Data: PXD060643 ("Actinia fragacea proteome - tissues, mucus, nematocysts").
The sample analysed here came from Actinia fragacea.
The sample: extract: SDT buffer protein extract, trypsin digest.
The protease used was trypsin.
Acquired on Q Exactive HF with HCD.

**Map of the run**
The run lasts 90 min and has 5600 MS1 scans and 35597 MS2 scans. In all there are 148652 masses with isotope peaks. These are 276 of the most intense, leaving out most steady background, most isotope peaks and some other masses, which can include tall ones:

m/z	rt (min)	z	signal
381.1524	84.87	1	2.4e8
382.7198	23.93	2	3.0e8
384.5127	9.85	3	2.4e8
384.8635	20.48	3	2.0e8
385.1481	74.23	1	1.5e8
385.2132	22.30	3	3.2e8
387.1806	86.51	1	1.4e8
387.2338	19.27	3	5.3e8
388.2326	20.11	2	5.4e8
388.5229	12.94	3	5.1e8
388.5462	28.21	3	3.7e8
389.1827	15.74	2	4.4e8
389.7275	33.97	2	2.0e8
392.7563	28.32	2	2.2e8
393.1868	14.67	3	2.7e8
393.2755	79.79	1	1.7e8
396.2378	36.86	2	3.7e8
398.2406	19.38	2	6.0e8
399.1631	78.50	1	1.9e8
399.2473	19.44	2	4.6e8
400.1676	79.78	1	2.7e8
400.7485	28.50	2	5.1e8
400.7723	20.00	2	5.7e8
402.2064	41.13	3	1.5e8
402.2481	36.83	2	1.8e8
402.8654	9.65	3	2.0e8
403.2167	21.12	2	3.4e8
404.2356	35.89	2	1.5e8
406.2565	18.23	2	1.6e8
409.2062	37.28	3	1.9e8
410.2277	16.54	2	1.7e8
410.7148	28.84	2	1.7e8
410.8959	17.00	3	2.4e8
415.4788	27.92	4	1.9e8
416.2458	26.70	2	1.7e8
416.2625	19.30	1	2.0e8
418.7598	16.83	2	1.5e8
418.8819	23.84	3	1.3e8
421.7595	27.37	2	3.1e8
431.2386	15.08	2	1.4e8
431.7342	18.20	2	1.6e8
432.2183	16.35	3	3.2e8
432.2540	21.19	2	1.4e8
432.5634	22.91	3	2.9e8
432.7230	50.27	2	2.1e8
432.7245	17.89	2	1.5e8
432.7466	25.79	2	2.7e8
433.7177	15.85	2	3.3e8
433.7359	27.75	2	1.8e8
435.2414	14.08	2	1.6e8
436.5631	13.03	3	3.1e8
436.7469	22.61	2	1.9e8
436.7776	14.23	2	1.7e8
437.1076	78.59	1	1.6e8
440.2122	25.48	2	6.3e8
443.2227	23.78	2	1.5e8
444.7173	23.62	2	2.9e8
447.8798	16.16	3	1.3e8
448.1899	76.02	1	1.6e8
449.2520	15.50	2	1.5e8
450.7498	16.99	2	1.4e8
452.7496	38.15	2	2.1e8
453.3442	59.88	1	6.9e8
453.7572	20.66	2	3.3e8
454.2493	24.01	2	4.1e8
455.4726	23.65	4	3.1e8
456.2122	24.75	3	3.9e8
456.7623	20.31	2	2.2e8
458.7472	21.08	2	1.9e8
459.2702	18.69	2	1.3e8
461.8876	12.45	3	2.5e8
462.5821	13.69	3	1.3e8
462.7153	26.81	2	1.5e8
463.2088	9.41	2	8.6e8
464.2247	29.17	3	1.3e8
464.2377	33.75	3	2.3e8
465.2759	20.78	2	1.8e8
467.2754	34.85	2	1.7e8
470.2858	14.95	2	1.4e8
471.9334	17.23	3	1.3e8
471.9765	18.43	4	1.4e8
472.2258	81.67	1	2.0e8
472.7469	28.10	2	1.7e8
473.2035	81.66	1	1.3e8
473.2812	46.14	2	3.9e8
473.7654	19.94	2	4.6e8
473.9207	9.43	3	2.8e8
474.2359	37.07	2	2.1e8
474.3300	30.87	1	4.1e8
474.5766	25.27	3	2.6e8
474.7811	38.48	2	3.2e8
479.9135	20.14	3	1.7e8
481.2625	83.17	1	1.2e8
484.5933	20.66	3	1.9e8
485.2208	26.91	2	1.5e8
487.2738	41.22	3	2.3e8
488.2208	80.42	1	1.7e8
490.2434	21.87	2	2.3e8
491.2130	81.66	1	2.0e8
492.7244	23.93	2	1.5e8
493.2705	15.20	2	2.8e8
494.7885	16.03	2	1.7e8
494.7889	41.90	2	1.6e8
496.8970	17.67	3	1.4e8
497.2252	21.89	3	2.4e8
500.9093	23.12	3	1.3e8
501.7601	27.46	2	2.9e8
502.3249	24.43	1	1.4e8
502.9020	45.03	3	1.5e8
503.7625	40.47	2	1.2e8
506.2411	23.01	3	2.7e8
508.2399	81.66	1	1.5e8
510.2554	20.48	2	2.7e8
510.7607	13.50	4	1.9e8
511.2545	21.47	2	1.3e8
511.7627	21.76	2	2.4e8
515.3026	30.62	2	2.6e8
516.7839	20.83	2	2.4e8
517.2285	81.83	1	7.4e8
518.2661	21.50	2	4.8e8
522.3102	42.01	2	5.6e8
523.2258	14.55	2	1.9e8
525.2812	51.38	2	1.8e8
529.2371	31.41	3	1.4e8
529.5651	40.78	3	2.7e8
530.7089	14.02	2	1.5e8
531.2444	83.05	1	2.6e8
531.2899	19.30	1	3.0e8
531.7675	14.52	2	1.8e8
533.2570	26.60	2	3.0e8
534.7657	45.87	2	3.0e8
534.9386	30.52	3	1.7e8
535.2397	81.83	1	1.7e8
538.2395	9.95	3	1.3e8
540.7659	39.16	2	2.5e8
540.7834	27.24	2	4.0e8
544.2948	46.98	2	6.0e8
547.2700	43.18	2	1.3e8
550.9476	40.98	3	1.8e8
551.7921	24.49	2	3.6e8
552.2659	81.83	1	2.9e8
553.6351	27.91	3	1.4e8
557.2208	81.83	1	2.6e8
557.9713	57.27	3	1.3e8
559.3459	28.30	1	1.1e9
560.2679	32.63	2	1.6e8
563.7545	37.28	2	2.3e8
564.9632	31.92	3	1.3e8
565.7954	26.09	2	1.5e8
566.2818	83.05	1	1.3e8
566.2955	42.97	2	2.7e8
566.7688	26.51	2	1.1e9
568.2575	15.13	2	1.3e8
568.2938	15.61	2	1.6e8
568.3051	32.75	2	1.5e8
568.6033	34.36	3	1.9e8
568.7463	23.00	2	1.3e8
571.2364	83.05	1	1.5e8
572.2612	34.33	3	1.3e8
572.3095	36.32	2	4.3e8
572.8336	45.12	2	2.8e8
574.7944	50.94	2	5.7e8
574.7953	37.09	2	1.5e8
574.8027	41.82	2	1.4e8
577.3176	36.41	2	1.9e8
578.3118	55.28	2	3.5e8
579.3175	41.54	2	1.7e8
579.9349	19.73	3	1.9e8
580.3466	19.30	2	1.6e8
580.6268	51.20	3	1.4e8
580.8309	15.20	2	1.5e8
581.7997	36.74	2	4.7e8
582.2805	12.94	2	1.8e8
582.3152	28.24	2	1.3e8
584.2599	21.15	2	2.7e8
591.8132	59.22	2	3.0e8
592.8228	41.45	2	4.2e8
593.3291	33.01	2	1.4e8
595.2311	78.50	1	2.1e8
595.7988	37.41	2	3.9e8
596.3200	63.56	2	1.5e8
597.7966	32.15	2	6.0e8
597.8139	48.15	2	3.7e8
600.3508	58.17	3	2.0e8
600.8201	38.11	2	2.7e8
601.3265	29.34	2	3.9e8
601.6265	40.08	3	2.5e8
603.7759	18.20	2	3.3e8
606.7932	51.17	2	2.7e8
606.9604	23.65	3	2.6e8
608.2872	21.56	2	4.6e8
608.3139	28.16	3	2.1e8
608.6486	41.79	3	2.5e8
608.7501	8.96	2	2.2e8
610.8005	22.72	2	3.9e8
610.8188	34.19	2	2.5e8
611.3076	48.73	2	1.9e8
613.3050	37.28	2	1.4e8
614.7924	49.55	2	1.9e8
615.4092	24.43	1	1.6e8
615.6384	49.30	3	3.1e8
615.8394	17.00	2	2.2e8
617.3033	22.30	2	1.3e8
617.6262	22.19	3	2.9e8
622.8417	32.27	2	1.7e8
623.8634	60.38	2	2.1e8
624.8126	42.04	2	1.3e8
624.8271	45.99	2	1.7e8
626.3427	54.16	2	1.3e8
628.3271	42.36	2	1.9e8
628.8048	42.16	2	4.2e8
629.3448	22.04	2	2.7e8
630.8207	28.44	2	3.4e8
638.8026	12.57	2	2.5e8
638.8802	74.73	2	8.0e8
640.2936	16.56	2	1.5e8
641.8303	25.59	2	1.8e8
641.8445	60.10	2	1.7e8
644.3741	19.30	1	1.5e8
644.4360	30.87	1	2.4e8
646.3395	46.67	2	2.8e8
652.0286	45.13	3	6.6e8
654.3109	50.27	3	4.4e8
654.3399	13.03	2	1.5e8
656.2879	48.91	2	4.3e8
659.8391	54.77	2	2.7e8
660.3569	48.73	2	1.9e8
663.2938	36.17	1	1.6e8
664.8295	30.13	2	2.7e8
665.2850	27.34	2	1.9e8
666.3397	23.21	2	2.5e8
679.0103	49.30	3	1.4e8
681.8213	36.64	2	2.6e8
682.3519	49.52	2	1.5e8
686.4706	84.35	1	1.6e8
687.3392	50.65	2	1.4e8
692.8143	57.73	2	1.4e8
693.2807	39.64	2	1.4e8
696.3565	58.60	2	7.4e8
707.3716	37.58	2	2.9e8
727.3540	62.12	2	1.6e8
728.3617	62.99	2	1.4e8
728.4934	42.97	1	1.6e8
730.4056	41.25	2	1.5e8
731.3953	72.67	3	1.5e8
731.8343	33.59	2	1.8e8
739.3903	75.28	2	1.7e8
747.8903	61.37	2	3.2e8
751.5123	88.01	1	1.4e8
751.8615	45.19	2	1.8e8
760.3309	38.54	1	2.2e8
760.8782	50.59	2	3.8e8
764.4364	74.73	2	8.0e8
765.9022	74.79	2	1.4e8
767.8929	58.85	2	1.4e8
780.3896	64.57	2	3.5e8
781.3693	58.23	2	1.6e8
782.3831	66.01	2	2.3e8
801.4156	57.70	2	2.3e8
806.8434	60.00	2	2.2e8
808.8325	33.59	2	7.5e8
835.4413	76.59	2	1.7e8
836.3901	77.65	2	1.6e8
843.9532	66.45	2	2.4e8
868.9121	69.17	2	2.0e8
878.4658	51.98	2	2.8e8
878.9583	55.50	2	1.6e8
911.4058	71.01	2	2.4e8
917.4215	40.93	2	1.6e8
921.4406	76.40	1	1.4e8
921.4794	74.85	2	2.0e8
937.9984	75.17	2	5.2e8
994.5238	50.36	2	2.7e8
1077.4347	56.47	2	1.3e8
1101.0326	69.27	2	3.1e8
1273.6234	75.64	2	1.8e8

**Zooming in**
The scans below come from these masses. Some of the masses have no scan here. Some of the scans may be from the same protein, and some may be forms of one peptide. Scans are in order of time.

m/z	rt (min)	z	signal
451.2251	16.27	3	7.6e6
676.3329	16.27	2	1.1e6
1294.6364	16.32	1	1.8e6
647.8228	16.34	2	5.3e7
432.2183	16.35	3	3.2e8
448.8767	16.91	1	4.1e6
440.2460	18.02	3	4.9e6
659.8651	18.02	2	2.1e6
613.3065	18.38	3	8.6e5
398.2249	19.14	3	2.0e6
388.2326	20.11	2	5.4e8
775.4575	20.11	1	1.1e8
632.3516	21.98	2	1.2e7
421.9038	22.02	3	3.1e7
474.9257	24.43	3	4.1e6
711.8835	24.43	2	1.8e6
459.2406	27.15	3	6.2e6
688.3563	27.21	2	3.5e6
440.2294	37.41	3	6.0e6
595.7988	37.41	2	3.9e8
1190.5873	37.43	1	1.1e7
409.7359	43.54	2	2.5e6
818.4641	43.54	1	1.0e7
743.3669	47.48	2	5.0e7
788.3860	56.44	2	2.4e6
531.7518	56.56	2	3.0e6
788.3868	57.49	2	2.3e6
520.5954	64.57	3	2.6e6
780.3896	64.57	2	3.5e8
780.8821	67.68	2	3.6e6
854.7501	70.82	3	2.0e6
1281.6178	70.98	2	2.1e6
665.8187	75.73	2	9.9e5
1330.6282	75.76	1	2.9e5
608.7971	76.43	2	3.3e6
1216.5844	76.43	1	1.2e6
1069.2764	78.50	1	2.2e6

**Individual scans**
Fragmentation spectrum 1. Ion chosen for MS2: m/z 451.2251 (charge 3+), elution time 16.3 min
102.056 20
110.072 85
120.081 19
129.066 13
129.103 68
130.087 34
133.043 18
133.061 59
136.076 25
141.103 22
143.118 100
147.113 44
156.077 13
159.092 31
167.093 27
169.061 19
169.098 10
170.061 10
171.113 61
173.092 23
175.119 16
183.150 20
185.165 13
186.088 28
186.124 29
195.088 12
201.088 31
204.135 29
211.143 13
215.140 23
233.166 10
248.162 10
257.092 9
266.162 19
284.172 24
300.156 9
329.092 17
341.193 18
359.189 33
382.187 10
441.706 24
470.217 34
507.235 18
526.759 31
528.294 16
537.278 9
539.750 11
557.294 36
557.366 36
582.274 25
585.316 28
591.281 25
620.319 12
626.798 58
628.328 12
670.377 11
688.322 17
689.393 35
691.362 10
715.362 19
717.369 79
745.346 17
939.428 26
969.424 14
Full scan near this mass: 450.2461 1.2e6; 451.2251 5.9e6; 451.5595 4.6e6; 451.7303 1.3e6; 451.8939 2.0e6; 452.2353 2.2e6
Suggested sequence: VAELGH[Carbamidomethyl]C[Carbamidomethyl]PFHK, 60% / VAELGHC[Carbamidomethyl]PFH[Carbamidomethyl]K, 10%
Source protein: Uncharacterized protein LOC116290938 (LOC116290938, A0A6P8HMQ5, Actinia tenebrosa), if the peptide is right
Peak labels for the first candidate: 102.056 E immonium, 110.072 H immonium, 120.081 F immonium, 129.103 y1-H2O, 130.087 y1-NH3, 133.043 C(cam) immonium, 143.118 a2, 147.113 y1, 171.113 b2, 266.162 y2-H2O, 284.172 y2, 300.156 b3, 382.187 internal PFH, 441.706 y6++, 470.217 y7++, 526.759 y8++, 528.294 y4, 582.274 y9-H2O++, 591.281 y9++, 626.798 y10++, 688.322 y5, 939.428 y7

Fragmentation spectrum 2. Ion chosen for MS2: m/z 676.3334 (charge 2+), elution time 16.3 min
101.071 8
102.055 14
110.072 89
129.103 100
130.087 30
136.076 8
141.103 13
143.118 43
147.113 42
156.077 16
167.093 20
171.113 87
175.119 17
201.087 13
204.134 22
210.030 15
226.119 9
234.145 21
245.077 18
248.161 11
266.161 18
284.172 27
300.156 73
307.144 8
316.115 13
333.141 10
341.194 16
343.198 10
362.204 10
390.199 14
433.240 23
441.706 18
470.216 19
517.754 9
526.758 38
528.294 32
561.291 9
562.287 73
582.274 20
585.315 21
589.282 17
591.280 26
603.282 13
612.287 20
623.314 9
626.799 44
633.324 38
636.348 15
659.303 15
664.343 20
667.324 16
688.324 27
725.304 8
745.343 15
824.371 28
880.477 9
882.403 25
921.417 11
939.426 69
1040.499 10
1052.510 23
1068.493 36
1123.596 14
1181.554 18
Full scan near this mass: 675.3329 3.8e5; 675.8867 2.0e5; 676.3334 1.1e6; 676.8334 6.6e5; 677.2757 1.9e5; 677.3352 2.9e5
Suggested sequence: VAELGH[Carbamidomethyl]C[Carbamidomethyl]PFHK, 90%
Source protein: Uncharacterized protein LOC116290938 (LOC116290938, A0A6P8HMQ5, Actinia tenebrosa)
Peak labels: 102.055 E immonium, 110.072 H immonium, 129.103 y1-H2O, 130.087 y1-NH3, 143.118 a2, 147.113 y1, 171.113 b2, 201.087 internal AE, 266.161 y2-H2O, 284.172 y2, 300.156 b3, 441.706 y6++, 470.216 y7++, 526.758 y8++, 528.294 y4, 582.274 y9-H2O++, 591.280 y9++, 603.282 b10++, 626.799 y10++, 636.348 a6, 664.343 b6, 667.324 p-H2O++, 688.324 y5, 824.371 b7, 882.403 y6, 921.417 b8, 939.426 y7, 1040.499 a9, 1052.510 y8, 1068.493 b9, 1181.554 y9

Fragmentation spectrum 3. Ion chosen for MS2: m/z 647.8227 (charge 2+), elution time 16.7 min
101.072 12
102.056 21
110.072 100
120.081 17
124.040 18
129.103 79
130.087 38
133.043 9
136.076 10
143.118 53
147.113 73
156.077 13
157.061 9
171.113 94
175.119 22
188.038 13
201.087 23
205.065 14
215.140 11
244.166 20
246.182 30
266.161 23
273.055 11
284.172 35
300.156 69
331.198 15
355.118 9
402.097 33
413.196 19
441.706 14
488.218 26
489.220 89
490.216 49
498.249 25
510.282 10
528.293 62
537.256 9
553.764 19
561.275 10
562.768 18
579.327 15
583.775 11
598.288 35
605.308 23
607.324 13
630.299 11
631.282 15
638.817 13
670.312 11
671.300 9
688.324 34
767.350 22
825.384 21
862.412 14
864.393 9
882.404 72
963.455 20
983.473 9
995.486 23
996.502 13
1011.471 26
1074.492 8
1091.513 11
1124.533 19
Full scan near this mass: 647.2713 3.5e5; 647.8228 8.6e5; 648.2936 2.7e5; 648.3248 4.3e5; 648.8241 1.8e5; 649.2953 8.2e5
Relative to scan 2, this peptide measures about 57.02 Da lighter. The peaks in common include scan 2's b2, b3, y1, y2, y4 and y5. Moved by the same mass, divided by the ion's charge: scan 2's b6 to 607.324, b7 to 767.350, b9 to 1011.471, y6 to 825.384, y6++ to 413.196.
Suggested sequence: VAELGHC[Carbamidomethyl]PFHK, 99%
Source protein: Uncharacterized protein LOC116290938 (LOC116290938, A0A6P8HMQ5, Actinia tenebrosa)
Peak labels: 102.056 E immonium, 110.072 H immonium, 120.081 F immonium, 129.103 y1-H2O, 130.087 y1-NH3, 133.043 C(cam) immonium, 143.118 a2, 147.113 y1, 171.113 b2, 201.087 internal AE, 266.161 y2-H2O, 284.172 y2, 300.156 b3, 355.118 internal GHC[Carbamidomethyl], 413.196 y6++, 441.706 y7++, 498.249 y8++, 510.282 y4-H2O, 528.293 y4, 553.764 y9-H2O++, 562.768 y9++, 579.327 a6, 598.288 y10++, 607.324 b6, 638.817 p-H2O++, 671.300 y5-NH3, 688.324 y5, 767.350 b7, 825.384 y6, 882.404 y7, 983.473 a9, 995.486 y8, 1011.471 b9, 1124.533 y9

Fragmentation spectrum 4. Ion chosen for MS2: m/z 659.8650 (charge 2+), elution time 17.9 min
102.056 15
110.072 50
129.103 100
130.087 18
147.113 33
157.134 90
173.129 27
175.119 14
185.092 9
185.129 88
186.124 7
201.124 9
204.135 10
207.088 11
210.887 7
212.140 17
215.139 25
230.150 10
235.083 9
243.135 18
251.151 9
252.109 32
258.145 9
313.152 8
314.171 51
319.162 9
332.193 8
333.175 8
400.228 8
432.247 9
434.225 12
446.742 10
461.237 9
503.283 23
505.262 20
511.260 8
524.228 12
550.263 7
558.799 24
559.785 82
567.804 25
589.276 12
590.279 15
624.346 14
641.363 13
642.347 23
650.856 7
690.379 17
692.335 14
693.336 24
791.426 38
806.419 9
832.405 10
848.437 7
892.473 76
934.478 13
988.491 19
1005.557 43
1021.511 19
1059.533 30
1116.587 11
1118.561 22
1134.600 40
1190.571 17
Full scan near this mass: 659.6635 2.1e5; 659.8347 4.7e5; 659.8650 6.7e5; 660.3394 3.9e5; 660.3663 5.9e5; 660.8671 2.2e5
Suggested sequence: ALELTTK[Carbamidomethyl]ATGEK, 90%
Source protein: Uncharacterized protein LOC116290938 (LOC116290938, A0A6P8HMQ5, Actinia tenebrosa)
Peak labels: 102.056 E immonium, 129.103 y1-H2O, 130.087 y1-NH3, 147.113 y1, 157.134 a2, 185.129 b2, 215.139 internal LT, 243.135 internal LE, 258.145 y2-H2O, 314.171 b3, 333.175 y3, 434.225 y4, 446.742 y8++, 503.283 y9++, 505.262 y5, 558.799 y10-H2O++, 567.804 y10++, 624.346 y11++, 650.856 p-H2O++, 690.379 y6, 791.426 y7, 892.473 y8, 1005.557 y9, 1116.587 y10-H2O, 1134.600 y10

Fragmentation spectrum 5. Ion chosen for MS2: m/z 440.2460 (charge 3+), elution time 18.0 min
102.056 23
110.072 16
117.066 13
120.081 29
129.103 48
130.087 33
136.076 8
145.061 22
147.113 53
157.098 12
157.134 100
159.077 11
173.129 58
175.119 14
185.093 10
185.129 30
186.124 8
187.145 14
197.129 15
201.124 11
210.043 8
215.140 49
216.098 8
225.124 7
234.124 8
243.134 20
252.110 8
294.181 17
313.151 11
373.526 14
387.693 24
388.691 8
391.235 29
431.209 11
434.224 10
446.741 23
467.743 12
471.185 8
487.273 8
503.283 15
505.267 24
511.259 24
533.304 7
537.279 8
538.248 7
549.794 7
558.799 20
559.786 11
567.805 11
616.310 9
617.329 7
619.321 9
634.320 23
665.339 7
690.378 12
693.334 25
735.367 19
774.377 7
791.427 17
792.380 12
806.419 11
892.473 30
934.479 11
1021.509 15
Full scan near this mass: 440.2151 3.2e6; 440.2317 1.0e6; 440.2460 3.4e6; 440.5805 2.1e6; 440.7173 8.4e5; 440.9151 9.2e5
The same neutral mass as scan 4, at another charge and at about the same time. The peaks in common include scan 4's y4, y5, y6, y7, y8, y8++, y9++ and y10++.
Suggested sequence: ALELTTK[Carbamidomethyl]ATGEK, 90%
Source protein: Uncharacterized protein LOC116290938 (LOC116290938, A0A6P8HMQ5, Actinia tenebrosa)
Peak labels: 102.056 E immonium, 129.103 y1-H2O, 130.087 y1-NH3, 147.113 y1, 157.134 a2, 185.129 b2, 434.224 y4, 446.741 y8++, 503.283 y9++, 505.267 y5, 558.799 y10-H2O++, 567.805 y10++, 690.378 y6, 791.427 y7, 892.473 y8

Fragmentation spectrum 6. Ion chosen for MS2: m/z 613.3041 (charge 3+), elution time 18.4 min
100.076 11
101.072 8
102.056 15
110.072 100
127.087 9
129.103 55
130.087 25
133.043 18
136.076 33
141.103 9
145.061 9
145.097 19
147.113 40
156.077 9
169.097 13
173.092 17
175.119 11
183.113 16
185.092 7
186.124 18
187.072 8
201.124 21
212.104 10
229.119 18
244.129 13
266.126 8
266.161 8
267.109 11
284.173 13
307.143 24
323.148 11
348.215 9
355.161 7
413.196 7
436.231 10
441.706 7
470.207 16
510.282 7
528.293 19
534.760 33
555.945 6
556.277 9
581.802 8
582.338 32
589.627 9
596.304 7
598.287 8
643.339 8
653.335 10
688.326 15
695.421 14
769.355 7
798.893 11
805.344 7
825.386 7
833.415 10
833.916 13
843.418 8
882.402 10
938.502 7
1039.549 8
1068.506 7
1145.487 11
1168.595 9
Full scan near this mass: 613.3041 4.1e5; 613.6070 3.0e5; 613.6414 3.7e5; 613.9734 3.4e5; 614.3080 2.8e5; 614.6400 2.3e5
Against scan 2, this peptide measures about 486.24 Da heavier. Shared peaks include that scan's y1, y2, y4 and y5.
Suggested sequence: ATGEK[Carbamidomethyl]VAELGHC[Carbamidomethyl]PFHK, 65% / ATGE[Carbamidomethyl]KVAELGHC[Carbamidomethyl]PFHK, 5%
Source protein: Uncharacterized protein LOC116290938 (LOC116290938, A0A6P8HMQ5, Actinia tenebrosa), if the peptide is right
Peak labels for the first candidate: 102.056 E immonium, 110.072 H immonium, 129.103 y1-H2O, 130.087 y1-NH3, 133.043 C(cam) immonium, 145.097 a2, 147.113 y1, 173.092 b2, 212.104 b3-H2O, 266.161 y2-H2O, 284.173 y2, 413.196 y6++, 441.706 y7++, 510.282 y4-H2O, 528.293 y4, 555.945 y14+++, 556.277 y14+++ isotope, 589.627 y15+++, 598.287 y10++, 643.339 b6, 688.326 y5, 769.355 b14-NH3++, 825.386 y6, 833.415 y14++, 833.916 y14++ isotope, 843.418 b8, 882.402 y7, 938.502 b9-H2O

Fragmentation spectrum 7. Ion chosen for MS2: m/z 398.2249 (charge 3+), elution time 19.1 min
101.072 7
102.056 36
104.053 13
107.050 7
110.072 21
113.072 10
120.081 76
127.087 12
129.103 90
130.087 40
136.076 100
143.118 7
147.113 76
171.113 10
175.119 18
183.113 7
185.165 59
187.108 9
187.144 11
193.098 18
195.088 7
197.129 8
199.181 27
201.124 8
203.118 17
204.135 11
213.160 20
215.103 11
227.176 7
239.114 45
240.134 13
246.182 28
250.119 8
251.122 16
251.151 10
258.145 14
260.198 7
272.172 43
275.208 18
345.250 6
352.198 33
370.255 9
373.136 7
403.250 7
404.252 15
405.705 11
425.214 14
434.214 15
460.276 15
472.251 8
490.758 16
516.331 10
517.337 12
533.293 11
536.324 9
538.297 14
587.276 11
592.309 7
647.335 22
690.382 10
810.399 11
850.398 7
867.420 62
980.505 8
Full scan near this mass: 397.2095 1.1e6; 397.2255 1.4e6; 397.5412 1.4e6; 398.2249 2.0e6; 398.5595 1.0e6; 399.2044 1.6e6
Suggested sequence: VLLGYNEEKK, 99%
Source protein: Uncharacterized protein LOC116290938 (LOC116290938, A0A6P8HMQ5, Actinia tenebrosa)
Peak labels: 102.056 E immonium, 129.103 y1-H2O, 130.087 y1-NH3, 136.076 Y immonium, 143.118 internal LG-CO, 147.113 y1, 171.113 internal LG, 185.165 a2, 199.181 internal LL-CO, 213.160 b2, 227.176 internal LL, 258.145 y4-H2O++, 275.208 y2, 373.136 internal NEE, 404.252 y3, 405.705 y6++, 434.214 y7++, 490.758 y8++, 533.293 y4, 538.297 y9-H2O++, 647.335 y5, 810.399 y6, 850.398 y7-NH3, 867.420 y7, 980.505 y8

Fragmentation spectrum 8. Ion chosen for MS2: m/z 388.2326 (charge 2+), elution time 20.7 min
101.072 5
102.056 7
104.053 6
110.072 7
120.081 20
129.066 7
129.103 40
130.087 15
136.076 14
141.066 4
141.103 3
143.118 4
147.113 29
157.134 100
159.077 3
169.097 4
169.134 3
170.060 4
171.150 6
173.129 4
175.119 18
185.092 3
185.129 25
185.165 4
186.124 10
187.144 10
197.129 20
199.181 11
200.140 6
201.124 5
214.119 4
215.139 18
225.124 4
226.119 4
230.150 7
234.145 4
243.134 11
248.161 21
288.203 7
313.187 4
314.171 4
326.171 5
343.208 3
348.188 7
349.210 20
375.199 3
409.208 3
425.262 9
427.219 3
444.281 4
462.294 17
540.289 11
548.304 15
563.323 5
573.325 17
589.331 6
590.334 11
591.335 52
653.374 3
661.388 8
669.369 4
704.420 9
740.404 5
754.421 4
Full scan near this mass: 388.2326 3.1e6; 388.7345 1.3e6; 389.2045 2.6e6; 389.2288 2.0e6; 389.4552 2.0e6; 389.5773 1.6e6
Relative to scan 4, this peptide measures about 543.26 Da lighter. Recurring here: that scan's b2, b3 and y1. Shifted by that mass: that scan's y7 to 248.161 (y2 here), y8 to 349.210 (y3 here), y9 to 462.294 (y4 here), y10 to 591.335 (y5 here).
Suggested sequence: ALELTTK, 99%
Source protein: Uncharacterized protein LOC116290938 (LOC116290938, A0A6P8HMQ5, Actinia tenebrosa)
Peak labels: 102.056 E immonium, 129.103 y1-H2O, 130.087 y1-NH3, 147.113 y1, 157.134 a2, 185.129 b2, 187.144 internal LT-CO, 197.129 internal LT-H2O, 215.139 internal LT, 225.124 internal LE-H2O, 230.150 y2-H2O, 243.134 internal LE, 248.161 y2, 314.171 b3, 349.210 y3, 444.281 y4-H2O, 462.294 y4, 573.325 y5-H2O, 591.335 y5, 704.420 y6

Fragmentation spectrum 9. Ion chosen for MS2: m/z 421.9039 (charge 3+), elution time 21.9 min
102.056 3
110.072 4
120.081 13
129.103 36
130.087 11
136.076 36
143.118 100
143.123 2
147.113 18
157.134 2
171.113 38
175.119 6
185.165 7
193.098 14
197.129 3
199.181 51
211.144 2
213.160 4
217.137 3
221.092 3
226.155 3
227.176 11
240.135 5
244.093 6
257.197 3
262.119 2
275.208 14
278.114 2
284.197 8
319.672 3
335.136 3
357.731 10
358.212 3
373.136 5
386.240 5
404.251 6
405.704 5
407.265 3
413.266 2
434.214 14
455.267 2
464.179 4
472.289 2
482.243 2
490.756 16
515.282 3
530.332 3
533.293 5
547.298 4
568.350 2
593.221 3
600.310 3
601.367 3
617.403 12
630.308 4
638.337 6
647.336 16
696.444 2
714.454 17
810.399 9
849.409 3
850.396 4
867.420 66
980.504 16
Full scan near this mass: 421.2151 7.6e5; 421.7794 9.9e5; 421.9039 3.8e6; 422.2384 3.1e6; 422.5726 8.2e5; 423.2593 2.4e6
Relative to scan 7, the neutral mass is about 71.04 Da heavier. The peaks in common include that scan's y4, y5, y6, y6++, y7, y7++, y8 and y8++. Shifted by that mass: scan 7's b2 to 284.197 (b3 here).
Suggested sequence: AVLLGYNEEKK, 99%
Source protein: Uncharacterized protein LOC116290938 (LOC116290938, A0A6P8HMQ5, Actinia tenebrosa)
Peak labels: 102.056 E immonium, 129.103 y1-H2O, 130.087 y1-NH3, 136.076 Y immonium, 143.118 a2, 147.113 y1, 171.113 b2, 185.165 internal VL-CO, 193.098 internal GY-CO, 199.181 internal LL-CO, 213.160 internal VL, 221.092 internal GY, 227.176 internal LL, 244.093 internal NE, 257.197 y2-H2O, 275.208 y2, 278.114 internal YN, 284.197 b3, 335.136 internal GYN, 373.136 internal NEE, 386.240 y3-H2O, 404.251 y3, 405.704 y6++, 434.214 y7++, 464.179 internal GYNE, 482.243 y8-NH3++, 490.756 y8++, 515.282 y4-H2O, 533.293 y4, 547.298 y9++, 630.308 y5-NH3, 647.336 y5, 810.399 y6, 849.409 y7-H2O, 850.396 y7-NH3, 867.420 y7, 980.504 y8

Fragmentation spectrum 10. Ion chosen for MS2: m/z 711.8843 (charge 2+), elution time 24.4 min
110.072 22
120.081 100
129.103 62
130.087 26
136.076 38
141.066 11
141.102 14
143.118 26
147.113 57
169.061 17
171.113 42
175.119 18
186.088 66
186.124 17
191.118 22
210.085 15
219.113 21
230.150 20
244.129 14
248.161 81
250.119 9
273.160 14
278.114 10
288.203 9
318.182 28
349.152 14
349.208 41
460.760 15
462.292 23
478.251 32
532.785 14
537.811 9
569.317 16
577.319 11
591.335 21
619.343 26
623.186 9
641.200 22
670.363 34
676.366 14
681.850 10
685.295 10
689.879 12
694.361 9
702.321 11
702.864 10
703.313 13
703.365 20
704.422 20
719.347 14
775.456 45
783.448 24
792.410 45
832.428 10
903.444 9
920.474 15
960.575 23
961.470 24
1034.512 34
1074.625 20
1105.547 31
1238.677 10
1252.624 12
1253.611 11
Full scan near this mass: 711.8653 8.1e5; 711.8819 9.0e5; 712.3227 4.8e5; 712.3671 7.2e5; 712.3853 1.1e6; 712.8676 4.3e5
Compared with scan 8, this peptide measures about 647.30 Da heavier. Shared peaks include that scan's y1, y2, y3, y4, y5 and y6. Shifted by that mass: that scan's b2 to 832.428 (b7 here), b3 to 961.470 (b8 here).
Suggested sequence: ANYNK[Carbamidomethyl]ALELTTK, 90%
Source protein: Uncharacterized protein LOC116290938 (LOC116290938, A0A6P8HMQ5, Actinia tenebrosa)
Peak labels: 129.103 y1-H2O, 130.087 y1-NH3, 136.076 Y immonium, 147.113 y1, 169.061 b2-NH3, 186.088 b2, 230.150 y2-H2O, 248.161 y2, 250.119 internal NY-CO, 278.114 internal NY, 349.152 b3, 349.208 y3, 462.292 y4, 537.811 y9++, 591.335 y5, 619.343 y10++, 676.366 y11++, 702.321 b6-NH3, 703.365 p-NH3++, 704.422 y6, 719.347 b6, 775.456 y7, 832.428 b7, 960.575 y8, 961.470 b8, 1074.625 y9

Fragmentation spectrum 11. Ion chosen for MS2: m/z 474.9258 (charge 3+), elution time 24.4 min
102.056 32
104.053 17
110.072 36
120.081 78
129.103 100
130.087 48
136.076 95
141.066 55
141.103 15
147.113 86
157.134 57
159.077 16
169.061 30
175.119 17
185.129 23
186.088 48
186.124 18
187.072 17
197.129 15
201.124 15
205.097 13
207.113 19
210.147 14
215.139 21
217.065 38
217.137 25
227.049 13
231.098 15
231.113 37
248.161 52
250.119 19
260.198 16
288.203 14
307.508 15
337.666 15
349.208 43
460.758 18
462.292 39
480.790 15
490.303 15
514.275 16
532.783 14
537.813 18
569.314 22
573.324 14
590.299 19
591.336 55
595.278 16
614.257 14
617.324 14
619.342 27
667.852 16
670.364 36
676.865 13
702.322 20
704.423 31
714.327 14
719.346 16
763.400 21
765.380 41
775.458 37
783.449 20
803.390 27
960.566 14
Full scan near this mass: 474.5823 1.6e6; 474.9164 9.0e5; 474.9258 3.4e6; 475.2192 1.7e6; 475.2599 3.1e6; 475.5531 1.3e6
Same neutral mass as scan 10, at another charge and at about the same time. Shared peaks include that scan's y3, y4, y5, y6, y7, y8, y9++ and y10++.
Suggested sequence: ANYNK[Carbamidomethyl]ALELTTK, 90%
Source protein: Uncharacterized protein LOC116290938 (LOC116290938, A0A6P8HMQ5, Actinia tenebrosa)
Peak labels: 102.056 E immonium, 129.103 y1-H2O, 130.087 y1-NH3, 136.076 Y immonium, 147.113 y1, 169.061 b2-NH3, 186.088 b2, 248.161 y2, 349.208 y3, 462.292 y4, 480.790 y8++, 537.813 y9++, 573.324 y5-H2O, 591.336 y5, 619.342 y10++, 667.852 y11-NH3++, 702.322 b6-NH3, 704.423 y6, 719.346 b6, 775.458 y7, 960.566 y8

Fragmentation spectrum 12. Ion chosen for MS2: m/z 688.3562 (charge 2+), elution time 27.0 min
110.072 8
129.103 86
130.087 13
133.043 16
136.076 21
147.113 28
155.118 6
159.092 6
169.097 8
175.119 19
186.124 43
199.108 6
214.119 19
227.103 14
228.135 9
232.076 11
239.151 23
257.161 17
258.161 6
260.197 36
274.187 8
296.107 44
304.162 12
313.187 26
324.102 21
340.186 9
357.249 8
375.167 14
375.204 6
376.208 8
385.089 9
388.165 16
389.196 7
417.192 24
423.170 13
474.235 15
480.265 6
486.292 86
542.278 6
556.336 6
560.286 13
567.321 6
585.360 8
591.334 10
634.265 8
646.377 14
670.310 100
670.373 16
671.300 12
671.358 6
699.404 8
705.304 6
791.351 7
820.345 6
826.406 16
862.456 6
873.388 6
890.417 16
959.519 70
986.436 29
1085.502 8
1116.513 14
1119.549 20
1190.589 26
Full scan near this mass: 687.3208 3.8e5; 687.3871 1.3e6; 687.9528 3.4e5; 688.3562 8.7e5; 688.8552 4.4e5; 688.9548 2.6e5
Suggested sequence: GKAC[Carbamidomethyl]PYNVPELK, 99%
Source protein: Uncharacterized protein LOC116290938 (LOC116290938, A0A6P8HMQ5, Actinia tenebrosa)
Peak labels: 129.103 y1-H2O, 130.087 y1-NH3, 133.043 C(cam) immonium, 136.076 Y immonium, 147.113 y1, 169.097 b2-NH3, 186.124 b2, 199.108 internal PE-CO, 214.119 internal NV, 227.103 internal PE, 232.076 internal AC[Carbamidomethyl], 239.151 b3-H2O, 257.161 b3, 260.197 y2, 340.186 internal PEL, 375.167 internal PYN, 389.196 a4, 417.192 b4, 474.235 internal PYNV, 480.265 y8++, 486.292 y4, 585.360 y5, 699.404 y6, 791.351 b7, 873.388 b8-NH3, 890.417 b8, 959.519 y8, 1116.513 b10, 1119.549 y9, 1190.589 y10

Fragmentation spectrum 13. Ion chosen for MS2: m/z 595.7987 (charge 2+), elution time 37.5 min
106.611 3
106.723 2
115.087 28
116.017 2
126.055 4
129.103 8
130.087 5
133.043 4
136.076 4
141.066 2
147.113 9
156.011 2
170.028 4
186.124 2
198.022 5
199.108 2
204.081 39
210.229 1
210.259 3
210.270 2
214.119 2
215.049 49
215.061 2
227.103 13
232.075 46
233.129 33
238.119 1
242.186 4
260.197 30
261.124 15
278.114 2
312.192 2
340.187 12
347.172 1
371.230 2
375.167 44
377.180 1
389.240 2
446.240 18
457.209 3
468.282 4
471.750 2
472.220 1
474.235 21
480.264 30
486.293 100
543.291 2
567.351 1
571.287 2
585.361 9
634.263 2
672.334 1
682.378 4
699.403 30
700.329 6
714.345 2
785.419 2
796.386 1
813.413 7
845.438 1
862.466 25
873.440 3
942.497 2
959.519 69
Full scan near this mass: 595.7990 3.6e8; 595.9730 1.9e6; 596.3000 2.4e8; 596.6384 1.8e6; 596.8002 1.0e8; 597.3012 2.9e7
Relative to scan 12, the neutral mass is about 185.11 Da lighter. The peaks in common include that scan's y1, y2, y4, y5, y6, y8 and y8++. Moved by the same mass: that scan's b4 to 232.075 (b2 here).
Suggested sequence: AC[Carbamidomethyl]PYNVPELK, 99%
Source protein: Uncharacterized protein LOC116290938 (LOC116290938, A0A6P8HMQ5, Actinia tenebrosa)
Peak labels: 129.103 y1-H2O, 130.087 y1-NH3, 133.043 C(cam) immonium, 136.076 Y immonium, 147.113 y1, 186.124 internal NV-CO, 199.108 internal PE-CO, 204.081 a2, 214.119 internal NV, 227.103 internal PE, 232.075 b2, 233.129 internal PY-CO, 242.186 y2-H2O, 260.197 y2, 261.124 internal PY, 278.114 internal YN, 340.187 internal PEL, 371.230 y3-H2O, 375.167 internal PYN, 377.180 internal YNV, 389.240 y3, 468.282 y4-H2O, 471.750 y8-NH3++, 474.235 internal PYNV, 480.264 y8++, 486.293 y4, 567.351 y5-H2O, 571.287 internal PYNVP, 585.361 y5, 682.378 y6-NH3, 699.403 y6, 700.329 internal PYNVPE, 845.438 y7-NH3, 862.466 y7, 942.497 y8-NH3, 959.519 y8

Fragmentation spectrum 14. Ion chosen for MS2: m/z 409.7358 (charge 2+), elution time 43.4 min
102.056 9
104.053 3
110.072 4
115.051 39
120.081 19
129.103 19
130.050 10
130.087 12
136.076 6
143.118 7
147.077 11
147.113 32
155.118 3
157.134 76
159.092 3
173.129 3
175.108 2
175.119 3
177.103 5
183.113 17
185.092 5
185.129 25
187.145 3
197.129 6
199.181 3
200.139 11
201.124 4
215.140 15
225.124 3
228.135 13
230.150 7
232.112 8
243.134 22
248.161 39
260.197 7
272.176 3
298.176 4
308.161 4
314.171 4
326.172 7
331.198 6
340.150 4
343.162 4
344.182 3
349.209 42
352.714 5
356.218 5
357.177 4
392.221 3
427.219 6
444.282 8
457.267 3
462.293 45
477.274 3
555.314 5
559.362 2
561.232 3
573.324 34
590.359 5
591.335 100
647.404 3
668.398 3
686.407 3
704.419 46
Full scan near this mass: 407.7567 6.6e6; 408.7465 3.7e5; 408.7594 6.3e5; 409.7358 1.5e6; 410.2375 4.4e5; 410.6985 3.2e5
Against scan 8, this peptide measures about 43.01 Da heavier. The peaks in common include that scan's y1, y2, y3, y4, y5 and y6. Shifted by that mass: scan 8's b2 to 228.135, b3 to 357.177.
Suggested sequence: [Carbamyl]-ALELTTK, 90%
Source protein: Uncharacterized protein LOC116290938 (LOC116290938, A0A6P8HMQ5, Actinia tenebrosa)
Peak labels: 102.056 E immonium, 115.051 b1, 129.103 y1-H2O, 130.087 y1-NH3, 147.113 y1, 187.145 internal LT-CO, 197.129 internal LT-H2O, 200.139 a2, 215.140 internal LT, 225.124 internal LE-H2O, 228.135 b2, 230.150 y2-H2O, 243.134 internal LE, 248.161 y2, 326.172 internal ELT-H2O, 331.198 y3-H2O, 344.182 internal ELT, 349.209 y3, 352.714 y6++, 356.218 internal LEL, 357.177 b3, 444.282 y4-H2O, 457.267 internal LELT, 462.293 y4, 573.324 y5-H2O, 591.335 y5, 686.407 y6-H2O, 704.419 y6

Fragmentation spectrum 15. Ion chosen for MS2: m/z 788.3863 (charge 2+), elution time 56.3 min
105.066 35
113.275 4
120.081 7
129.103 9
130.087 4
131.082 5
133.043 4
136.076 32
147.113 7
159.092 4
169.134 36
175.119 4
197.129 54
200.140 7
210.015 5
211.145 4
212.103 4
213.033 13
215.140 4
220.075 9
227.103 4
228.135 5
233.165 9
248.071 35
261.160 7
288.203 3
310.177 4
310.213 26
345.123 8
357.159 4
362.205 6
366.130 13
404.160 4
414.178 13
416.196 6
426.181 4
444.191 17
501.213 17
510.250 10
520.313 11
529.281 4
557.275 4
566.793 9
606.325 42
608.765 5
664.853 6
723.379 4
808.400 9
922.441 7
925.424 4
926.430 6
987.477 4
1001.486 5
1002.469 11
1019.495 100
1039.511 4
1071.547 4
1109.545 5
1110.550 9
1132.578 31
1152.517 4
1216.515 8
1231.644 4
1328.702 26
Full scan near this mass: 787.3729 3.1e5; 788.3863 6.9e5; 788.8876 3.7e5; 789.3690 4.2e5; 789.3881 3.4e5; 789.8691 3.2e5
Suggested sequence: SC[Carbamidomethyl]PVLPNW[Oxidation]PFNTK, 90%
Source protein: Uncharacterized protein LOC116290938 (LOC116290938, A0A6P8HMQ5, Actinia tenebrosa)
Peak labels: 120.081 F immonium, 129.103 y1-H2O, 130.087 y1-NH3, 133.043 C(cam) immonium, 147.113 y1, 159.092 W immonium, 169.134 internal PV-CO, 197.129 internal PV, 211.145 internal LP, 212.103 internal PN, 220.075 a2, 248.071 b2, 310.213 internal PVL, 345.123 b3, 357.159 internal C[Carbamidomethyl]PV, 362.205 y3, 414.178 internal PNW[Oxidation], 416.196 a4, 426.181 b4-H2O, 444.191 b4, 510.250 y8++, 529.281 a5, 557.275 b5, 566.793 y9++, 606.325 y5, 664.853 y11++, 723.379 internal PVLPNW[Oxidation], 808.400 y6, 922.441 y7, 1001.486 y8-H2O, 1002.469 y8-NH3, 1019.495 y8, 1132.578 y9, 1231.644 y10, 1328.702 y11

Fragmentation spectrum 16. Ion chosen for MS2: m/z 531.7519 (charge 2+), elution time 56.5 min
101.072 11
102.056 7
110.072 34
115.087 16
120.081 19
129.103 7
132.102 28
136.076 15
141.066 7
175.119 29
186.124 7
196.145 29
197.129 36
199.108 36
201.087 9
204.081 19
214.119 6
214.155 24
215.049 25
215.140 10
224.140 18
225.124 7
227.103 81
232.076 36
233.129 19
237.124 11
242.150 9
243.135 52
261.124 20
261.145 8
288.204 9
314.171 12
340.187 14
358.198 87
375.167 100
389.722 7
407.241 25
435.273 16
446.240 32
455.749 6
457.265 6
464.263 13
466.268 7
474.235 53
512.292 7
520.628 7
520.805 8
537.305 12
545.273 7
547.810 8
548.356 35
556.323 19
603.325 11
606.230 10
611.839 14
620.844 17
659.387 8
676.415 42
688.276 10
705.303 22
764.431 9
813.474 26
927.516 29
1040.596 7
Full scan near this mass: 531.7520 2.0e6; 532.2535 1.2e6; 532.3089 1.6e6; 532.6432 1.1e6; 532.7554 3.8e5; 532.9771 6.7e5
Compared with scan 13, this peptide measures about 128.09 Da lighter. Shared peaks include scan 13's b2. Shifted by that mass: that scan's y2 to 132.102 (y1 here), y3 to 261.145 (y2 here), y4 to 358.198 (y3 here), y5 to 457.265 (y4 here).
Suggested sequence: AC[Carbamidomethyl]PYNVPEL, 99%
Source protein: Uncharacterized protein LOC116290938 (LOC116290938, A0A6P8HMQ5, Actinia tenebrosa)
Peak labels: 102.056 E immonium, 132.102 y1, 136.076 Y immonium, 204.081 a2, 232.076 b2, 243.135 y2-H2O, 261.145 y2, 340.187 y3-H2O, 358.198 y3, 375.167 internal PYN, 457.265 y4, 474.235 internal PYNV, 606.230 b5, 688.276 b6-NH3, 705.303 b6

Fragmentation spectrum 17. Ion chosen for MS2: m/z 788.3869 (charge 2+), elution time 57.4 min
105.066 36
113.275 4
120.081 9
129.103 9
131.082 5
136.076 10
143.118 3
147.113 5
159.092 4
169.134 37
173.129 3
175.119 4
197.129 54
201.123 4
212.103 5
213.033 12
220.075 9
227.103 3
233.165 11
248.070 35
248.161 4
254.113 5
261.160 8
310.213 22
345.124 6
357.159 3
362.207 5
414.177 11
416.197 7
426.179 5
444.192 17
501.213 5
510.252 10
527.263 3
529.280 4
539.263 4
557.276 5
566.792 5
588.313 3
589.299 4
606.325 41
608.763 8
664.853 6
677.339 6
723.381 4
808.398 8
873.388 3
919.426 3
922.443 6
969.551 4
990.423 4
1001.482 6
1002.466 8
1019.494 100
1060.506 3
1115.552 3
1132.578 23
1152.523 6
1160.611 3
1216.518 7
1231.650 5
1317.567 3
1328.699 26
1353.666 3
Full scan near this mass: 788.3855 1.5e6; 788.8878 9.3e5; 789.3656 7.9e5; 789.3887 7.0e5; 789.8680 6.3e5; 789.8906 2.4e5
Same precursor as scan 15. Shared peaks include that scan's y7, y8, y8++, y9, y9++, y10, y11 and y11++.
Suggested sequence: SC[Carbamidomethyl]PVLPNW[Oxidation]PFNTK, 90%
Source protein: Uncharacterized protein LOC116290938 (LOC116290938, A0A6P8HMQ5, Actinia tenebrosa)
Peak labels: 120.081 F immonium, 129.103 y1-H2O, 147.113 y1, 159.092 W immonium, 169.134 internal PV-CO, 197.129 internal PV, 212.103 internal PN, 220.075 a2, 248.070 b2, 248.161 y2, 310.213 internal PVL, 345.124 b3, 357.159 internal C[Carbamidomethyl]PV, 362.207 y3, 414.177 internal PNW[Oxidation], 416.197 a4, 426.179 b4-H2O, 444.192 b4, 510.252 y8++, 527.263 internal LPNW[Oxidation], 529.280 a5, 539.263 b5-H2O, 557.276 b5, 566.792 y9++, 588.313 y5-H2O, 589.299 y5-NH3, 606.325 y5, 664.853 y11++, 723.381 internal PVLPNW[Oxidation], 808.398 y6, 922.443 y7, 1001.482 y8-H2O, 1002.466 y8-NH3, 1019.494 y8, 1115.552 y9-NH3, 1132.578 y9, 1231.650 y10, 1328.699 y11

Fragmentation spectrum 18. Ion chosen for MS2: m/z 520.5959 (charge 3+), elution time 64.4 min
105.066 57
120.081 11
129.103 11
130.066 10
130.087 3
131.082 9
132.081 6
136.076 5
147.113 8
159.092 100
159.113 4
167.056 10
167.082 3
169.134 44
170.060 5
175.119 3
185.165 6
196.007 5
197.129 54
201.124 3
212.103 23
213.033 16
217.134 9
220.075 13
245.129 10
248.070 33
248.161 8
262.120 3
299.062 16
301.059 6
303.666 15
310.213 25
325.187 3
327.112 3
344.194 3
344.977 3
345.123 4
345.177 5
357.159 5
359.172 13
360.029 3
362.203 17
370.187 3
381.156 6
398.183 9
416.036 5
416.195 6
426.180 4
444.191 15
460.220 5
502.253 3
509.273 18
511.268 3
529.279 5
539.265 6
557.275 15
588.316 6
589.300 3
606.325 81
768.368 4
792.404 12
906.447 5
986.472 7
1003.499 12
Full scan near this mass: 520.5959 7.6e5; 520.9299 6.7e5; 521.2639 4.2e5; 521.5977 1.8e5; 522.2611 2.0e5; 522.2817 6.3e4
Against scan 15, this peptide measures about 15.99 Da lighter. Recurring here: that scan's b2, b3, b4, b5, y1, y3 and y5. Moved by the same mass, divided by the ion's charge: scan 15's y6 to 792.404, y7 to 906.447, y8 to 1003.499, y8++ to 502.253.
Suggested sequence: SC[Carbamidomethyl]PVLPNWPFNTK, 99%
Source protein: Uncharacterized protein LOC116290938 (LOC116290938, A0A6P8HMQ5, Actinia tenebrosa)
Peak labels: 120.081 F immonium, 129.103 y1-H2O, 130.087 y1-NH3, 147.113 y1, 159.092 W immonium, 169.134 internal PV-CO, 197.129 internal PV, 212.103 internal PN, 217.134 internal PF-CO, 220.075 a2, 245.129 internal PF, 248.070 b2, 248.161 y2, 262.120 internal FN, 303.666 y5++, 310.213 internal PVL, 325.187 internal LPN, 327.112 b3-H2O, 344.194 y3-H2O, 345.123 b3, 345.177 y3-NH3, 357.159 internal C[Carbamidomethyl]PV, 359.172 internal PFN, 362.203 y3, 398.183 internal PNW, 416.195 a4, 426.180 b4-H2O, 444.191 b4, 460.220 internal PFNT, 502.253 y8++, 509.273 y4, 511.268 internal LPNW, 529.279 a5, 539.265 b5-H2O, 557.275 b5, 588.316 y5-H2O, 589.300 y5-NH3, 606.325 y5, 768.368 b7, 792.404 y6, 906.447 y7, 986.472 y8-NH3, 1003.499 y8

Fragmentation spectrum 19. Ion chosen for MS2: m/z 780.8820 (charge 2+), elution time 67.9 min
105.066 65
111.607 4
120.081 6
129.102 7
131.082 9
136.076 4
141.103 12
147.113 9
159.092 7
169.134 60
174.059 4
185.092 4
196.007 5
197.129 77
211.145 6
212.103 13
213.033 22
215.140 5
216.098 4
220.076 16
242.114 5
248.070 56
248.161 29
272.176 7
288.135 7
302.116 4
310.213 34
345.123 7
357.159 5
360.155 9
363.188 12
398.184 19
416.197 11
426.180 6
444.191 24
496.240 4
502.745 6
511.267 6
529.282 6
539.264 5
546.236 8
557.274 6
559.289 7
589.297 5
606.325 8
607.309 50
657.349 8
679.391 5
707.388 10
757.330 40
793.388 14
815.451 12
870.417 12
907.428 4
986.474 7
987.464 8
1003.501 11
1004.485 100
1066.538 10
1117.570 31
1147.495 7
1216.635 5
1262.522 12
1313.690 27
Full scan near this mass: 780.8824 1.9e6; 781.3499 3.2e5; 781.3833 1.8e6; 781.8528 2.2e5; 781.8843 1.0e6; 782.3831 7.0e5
Relative to scan 18, this peptide measures about 0.98 Da heavier. Recurring here: scan 18's b2, b3, b4, b5, y1 and y2. Moved by the same mass: that scan's y3 to 363.188, y5 to 607.309, y6 to 793.388, y7 to 907.428, y8 to 1004.485.
Suggested sequence: SC[Carbamidomethyl]PVLPNWPFN[Deamidated]TK, 99%
Source protein: Uncharacterized protein LOC116290938 (LOC116290938, A0A6P8HMQ5, Actinia tenebrosa)
Peak labels: 120.081 F immonium, 129.102 y1-H2O, 147.113 y1, 159.092 W immonium, 169.134 internal PV-CO, 197.129 internal PV, 211.145 internal LP, 212.103 internal PN, 220.076 a2, 248.070 b2, 248.161 y2, 310.213 internal PVL, 345.123 b3, 357.159 internal C[Carbamidomethyl]PV, 360.155 internal PFN[Deamidated], 363.188 y3, 398.184 internal PNW, 416.197 a4, 426.180 b4-H2O, 444.191 b4, 502.745 y8++, 511.267 internal LPNW, 529.282 a5, 539.264 b5-H2O, 546.236 internal WPFN[Deamidated], 557.274 b5, 559.289 y9++, 589.297 y5-H2O, 607.309 y5, 657.349 y11++, 707.388 internal PVLPNW, 757.330 internal PNWPFN[Deamidated], 793.388 y6, 907.428 y7, 986.474 y8-H2O, 987.464 y8-NH3, 1004.485 y8, 1117.570 y9, 1216.635 y10, 1313.690 y11

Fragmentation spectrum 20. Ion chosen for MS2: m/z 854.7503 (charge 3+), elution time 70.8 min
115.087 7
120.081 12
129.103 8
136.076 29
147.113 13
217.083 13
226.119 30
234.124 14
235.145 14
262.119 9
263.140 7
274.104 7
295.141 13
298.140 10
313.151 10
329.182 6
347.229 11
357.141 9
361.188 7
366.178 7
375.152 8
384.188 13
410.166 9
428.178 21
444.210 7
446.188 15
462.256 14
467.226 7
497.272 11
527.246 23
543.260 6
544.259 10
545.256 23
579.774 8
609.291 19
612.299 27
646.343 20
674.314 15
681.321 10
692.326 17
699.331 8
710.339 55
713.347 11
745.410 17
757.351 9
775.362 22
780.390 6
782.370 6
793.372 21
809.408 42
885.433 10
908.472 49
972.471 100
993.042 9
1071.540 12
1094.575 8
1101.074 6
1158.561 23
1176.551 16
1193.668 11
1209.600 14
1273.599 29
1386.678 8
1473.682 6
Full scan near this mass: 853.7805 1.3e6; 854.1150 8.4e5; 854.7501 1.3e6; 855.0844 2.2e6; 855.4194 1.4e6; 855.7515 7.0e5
Suggested sequence: TDGTAVFTPQSAIDSVYVTMDDVK at M+2, 90%
Source protein: Uncharacterized protein LOC116290938 (LOC116290938, A0A6P8HMQ5, Actinia tenebrosa)
Peak labels: 120.081 F immonium, 129.103 y1-H2O, 136.076 Y immonium, 147.113 y1, 217.083 b2, 274.104 b3, 295.141 internal PQS-H2O, 313.151 internal PQS, 329.182 internal GTAV, 357.141 b4-H2O, 375.152 b4, 384.188 internal PQSA, 428.178 b5-H2O, 446.188 b5, 497.272 internal PQSAI, 527.246 b6-H2O, 545.256 b6, 612.299 internal PQSAID, 674.314 b7-H2O, 692.326 b7, 775.362 b8-H2O, 793.372 b8, 1176.551 b12, 1473.682 b15-H2O

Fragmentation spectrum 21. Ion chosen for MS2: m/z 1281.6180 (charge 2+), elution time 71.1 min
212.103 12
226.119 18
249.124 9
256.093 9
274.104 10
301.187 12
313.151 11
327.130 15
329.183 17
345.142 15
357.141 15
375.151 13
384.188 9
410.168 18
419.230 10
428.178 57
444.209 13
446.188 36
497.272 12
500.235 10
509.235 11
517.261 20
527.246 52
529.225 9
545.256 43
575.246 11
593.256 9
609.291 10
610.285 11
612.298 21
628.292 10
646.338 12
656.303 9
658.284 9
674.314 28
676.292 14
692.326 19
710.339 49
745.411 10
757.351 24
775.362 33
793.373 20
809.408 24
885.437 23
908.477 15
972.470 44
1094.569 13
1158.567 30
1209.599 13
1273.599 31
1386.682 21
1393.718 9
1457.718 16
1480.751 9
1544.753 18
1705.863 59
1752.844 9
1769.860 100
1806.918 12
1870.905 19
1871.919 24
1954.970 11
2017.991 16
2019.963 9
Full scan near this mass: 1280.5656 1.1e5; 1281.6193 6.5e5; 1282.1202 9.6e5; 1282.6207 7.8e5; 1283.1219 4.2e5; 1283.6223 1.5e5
Suggested sequence: TDGTAVFTPQSAIDSVYVTMDDVK at M+2, 90%
Source protein: Uncharacterized protein LOC116290938 (LOC116290938, A0A6P8HMQ5, Actinia tenebrosa)
Peak labels: 256.093 b3-H2O, 274.104 b3, 313.151 internal PQS, 329.183 internal GTAV, 345.142 internal DGTA, 357.141 b4-H2O, 375.151 b4, 384.188 internal PQSA, 419.230 internal TAVF, 428.178 b5-H2O, 446.188 b5, 497.272 internal PQSAI, 517.261 a6, 527.246 b6-H2O, 545.256 b6, 612.298 internal PQSAID, 674.314 b7-H2O, 692.326 b7, 775.362 b8-H2O, 793.373 b8

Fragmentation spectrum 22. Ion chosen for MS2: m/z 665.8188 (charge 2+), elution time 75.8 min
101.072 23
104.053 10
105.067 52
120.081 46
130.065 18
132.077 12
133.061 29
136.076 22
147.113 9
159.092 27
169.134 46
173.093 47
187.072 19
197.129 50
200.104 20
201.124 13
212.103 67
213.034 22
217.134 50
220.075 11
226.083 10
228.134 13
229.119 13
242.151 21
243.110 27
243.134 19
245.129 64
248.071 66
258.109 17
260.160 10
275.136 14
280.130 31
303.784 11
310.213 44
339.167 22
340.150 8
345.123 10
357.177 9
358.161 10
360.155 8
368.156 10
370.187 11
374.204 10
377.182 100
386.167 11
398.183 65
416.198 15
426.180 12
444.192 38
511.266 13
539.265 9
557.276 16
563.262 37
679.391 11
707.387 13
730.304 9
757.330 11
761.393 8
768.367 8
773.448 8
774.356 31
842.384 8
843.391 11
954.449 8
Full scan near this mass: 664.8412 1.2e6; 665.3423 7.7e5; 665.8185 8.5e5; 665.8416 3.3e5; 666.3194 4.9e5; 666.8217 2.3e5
Relative to scan 18, the neutral mass is about 229.14 Da lighter. Recurring here: scan 18's b2, b3, b4, b5 and b7. Moved by the same mass: scan 18's y3 to 133.061 (y1 here), y4 to 280.130 (y2 here), y5 to 377.182 (y3 here), y6 to 563.262 (y4 here), y8 to 774.356 (y6 here).
Suggested sequence: SC[Carbamidomethyl]PVLPNWPFN, 99%
Source protein: Uncharacterized protein LOC116290938 (LOC116290938, A0A6P8HMQ5, Actinia tenebrosa)
Peak labels: 120.081 F immonium, 133.061 y1, 159.092 W immonium, 220.075 a2, 248.071 b2, 280.130 y2, 310.213 internal PVL, 345.123 b3, 360.155 y3-NH3, 377.182 y3, 398.183 internal PNW, 416.198 a4, 426.180 b4-H2O, 444.192 b4, 511.266 internal LPNW, 539.265 b5-H2O, 557.276 b5, 563.262 y4, 707.387 internal PVLPNW, 757.330 y6-NH3, 768.367 b7, 774.356 y6, 954.449 b8

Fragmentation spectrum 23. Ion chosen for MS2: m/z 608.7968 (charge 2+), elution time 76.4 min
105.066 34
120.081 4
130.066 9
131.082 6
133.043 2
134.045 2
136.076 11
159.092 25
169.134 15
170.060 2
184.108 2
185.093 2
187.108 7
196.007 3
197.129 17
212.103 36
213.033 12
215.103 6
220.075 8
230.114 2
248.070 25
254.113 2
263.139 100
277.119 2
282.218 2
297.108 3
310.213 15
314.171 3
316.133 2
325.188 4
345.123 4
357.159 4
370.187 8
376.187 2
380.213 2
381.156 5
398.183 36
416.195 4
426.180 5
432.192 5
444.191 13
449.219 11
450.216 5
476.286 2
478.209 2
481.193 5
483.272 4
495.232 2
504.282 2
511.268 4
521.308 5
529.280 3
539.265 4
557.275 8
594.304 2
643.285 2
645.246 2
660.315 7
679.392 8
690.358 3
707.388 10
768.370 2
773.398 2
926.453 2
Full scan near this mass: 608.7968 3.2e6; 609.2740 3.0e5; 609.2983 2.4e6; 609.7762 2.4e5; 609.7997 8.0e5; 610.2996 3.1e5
Compared with scan 22, the neutral mass is about 114.04 Da lighter. Recurring here: that scan's b2, b3, b4, b5 and b7. Moved by the same mass: scan 22's y3 to 263.139 (y2 here), y4 to 449.219 (y3 here), y6 to 660.315 (y5 here).
Suggested sequence: SC[Carbamidomethyl]PVLPNWPF, 99%
Source protein: Uncharacterized protein LOC116290938 (LOC116290938, A0A6P8HMQ5, Actinia tenebrosa)
Peak labels: 120.081 F immonium, 133.043 C(cam) immonium, 159.092 W immonium, 220.075 a2, 248.070 b2, 263.139 y2, 310.213 internal PVL, 325.188 internal LPN, 345.123 b3, 357.159 internal C[Carbamidomethyl]PV, 398.183 internal PNW, 416.195 a4, 426.180 b4-H2O, 444.191 b4, 449.219 y3, 495.232 internal PNWP, 511.268 internal LPNW, 521.308 internal PVLPN, 529.280 a5, 539.265 b5-H2O, 557.275 b5, 643.285 y5-NH3, 660.315 y5, 707.388 internal PVLPNW, 768.370 b7, 773.398 y6

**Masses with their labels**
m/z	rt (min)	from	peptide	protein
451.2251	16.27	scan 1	VAELGH[Carbamidomethyl]C[Carbamidomethyl]PFHK (uncertain)	Uncharacterized protein LOC116290938 (A0A6P8HMQ5), if the peptide is right
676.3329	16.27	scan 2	VAELGH[Carbamidomethyl]C[Carbamidomethyl]PFHK	Uncharacterized protein LOC116290938 (A0A6P8HMQ5)
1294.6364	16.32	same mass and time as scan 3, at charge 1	VAELGHC[Carbamidomethyl]PFHK	Uncharacterized protein LOC116290938 (A0A6P8HMQ5)
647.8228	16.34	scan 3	VAELGHC[Carbamidomethyl]PFHK	Uncharacterized protein LOC116290938 (A0A6P8HMQ5)
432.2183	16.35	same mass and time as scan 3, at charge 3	VAELGHC[Carbamidomethyl]PFHK	Uncharacterized protein LOC116290938 (A0A6P8HMQ5)
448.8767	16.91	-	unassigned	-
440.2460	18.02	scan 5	ALELTTK[Carbamidomethyl]ATGEK	Uncharacterized protein LOC116290938 (A0A6P8HMQ5)
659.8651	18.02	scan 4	ALELTTK[Carbamidomethyl]ATGEK	Uncharacterized protein LOC116290938 (A0A6P8HMQ5)
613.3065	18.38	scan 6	ATGEK[Carbamidomethyl]VAELGHC[Carbamidomethyl]PFHK (uncertain)	Uncharacterized protein LOC116290938 (A0A6P8HMQ5), if the peptide is right
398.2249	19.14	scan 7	VLLGYNEEKK	Uncharacterized protein LOC116290938 (A0A6P8HMQ5)
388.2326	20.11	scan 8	ALELTTK	Uncharacterized protein LOC116290938 (A0A6P8HMQ5)
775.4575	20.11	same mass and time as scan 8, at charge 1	ALELTTK	Uncharacterized protein LOC116290938 (A0A6P8HMQ5)
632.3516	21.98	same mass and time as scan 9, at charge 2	AVLLGYNEEKK	Uncharacterized protein LOC116290938 (A0A6P8HMQ5)
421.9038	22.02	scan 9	AVLLGYNEEKK	Uncharacterized protein LOC116290938 (A0A6P8HMQ5)
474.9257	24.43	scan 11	ANYNK[Carbamidomethyl]ALELTTK	Uncharacterized protein LOC116290938 (A0A6P8HMQ5)
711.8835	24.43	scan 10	ANYNK[Carbamidomethyl]ALELTTK	Uncharacterized protein LOC116290938 (A0A6P8HMQ5)
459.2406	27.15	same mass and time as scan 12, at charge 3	GKAC[Carbamidomethyl]PYNVPELK	Uncharacterized protein LOC116290938 (A0A6P8HMQ5)
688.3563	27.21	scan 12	GKAC[Carbamidomethyl]PYNVPELK	Uncharacterized protein LOC116290938 (A0A6P8HMQ5)
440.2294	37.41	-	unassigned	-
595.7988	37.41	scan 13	AC[Carbamidomethyl]PYNVPELK	Uncharacterized protein LOC116290938 (A0A6P8HMQ5)
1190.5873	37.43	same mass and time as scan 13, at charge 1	AC[Carbamidomethyl]PYNVPELK	Uncharacterized protein LOC116290938 (A0A6P8HMQ5)
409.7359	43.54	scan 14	[Carbamyl]-ALELTTK	Uncharacterized protein LOC116290938 (A0A6P8HMQ5)
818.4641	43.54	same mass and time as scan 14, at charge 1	[Carbamyl]-ALELTTK	Uncharacterized protein LOC116290938 (A0A6P8HMQ5)
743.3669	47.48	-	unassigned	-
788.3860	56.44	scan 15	SC[Carbamidomethyl]PVLPNW[Oxidation]PFNTK	Uncharacterized protein LOC116290938 (A0A6P8HMQ5)
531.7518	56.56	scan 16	AC[Carbamidomethyl]PYNVPEL	Uncharacterized protein LOC116290938 (A0A6P8HMQ5)
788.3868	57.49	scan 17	SC[Carbamidomethyl]PVLPNW[Oxidation]PFNTK	Uncharacterized protein LOC116290938 (A0A6P8HMQ5)
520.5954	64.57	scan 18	SC[Carbamidomethyl]PVLPNWPFNTK	Uncharacterized protein LOC116290938 (A0A6P8HMQ5)
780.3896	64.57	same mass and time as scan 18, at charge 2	SC[Carbamidomethyl]PVLPNWPFNTK	Uncharacterized protein LOC116290938 (A0A6P8HMQ5)
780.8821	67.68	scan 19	SC[Carbamidomethyl]PVLPNWPFN[Deamidated]TK	Uncharacterized protein LOC116290938 (A0A6P8HMQ5)
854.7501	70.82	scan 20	TDGTAVFTPQSAIDSVYVTMDDVK at M+2	Uncharacterized protein LOC116290938 (A0A6P8HMQ5)
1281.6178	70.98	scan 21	TDGTAVFTPQSAIDSVYVTMDDVK at M+2	Uncharacterized protein LOC116290938 (A0A6P8HMQ5)
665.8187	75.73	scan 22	SC[Carbamidomethyl]PVLPNWPFN	Uncharacterized protein LOC116290938 (A0A6P8HMQ5)
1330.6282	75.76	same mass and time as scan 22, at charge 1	SC[Carbamidomethyl]PVLPNWPFN	Uncharacterized protein LOC116290938 (A0A6P8HMQ5)
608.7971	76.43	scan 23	SC[Carbamidomethyl]PVLPNWPF	Uncharacterized protein LOC116290938 (A0A6P8HMQ5)
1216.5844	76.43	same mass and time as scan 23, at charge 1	SC[Carbamidomethyl]PVLPNWPF	Uncharacterized protein LOC116290938 (A0A6P8HMQ5)
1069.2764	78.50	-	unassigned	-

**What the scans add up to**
- Scans 2, 3, 4, 5, 7, 8, 9, 10, 11, 12, 13, 14, 15, 16, 17, 18, 19, 20, 21, 22 and 23: 13 peptides of Uncharacterized protein LOC116290938 (LOC116290938, A0A6P8HMQ5, Actinia tenebrosa). These scans cover residues 79-89, 93-129, 138-149 and 188-215 of its 676 residues. Scans 1 and 6 may belong here too.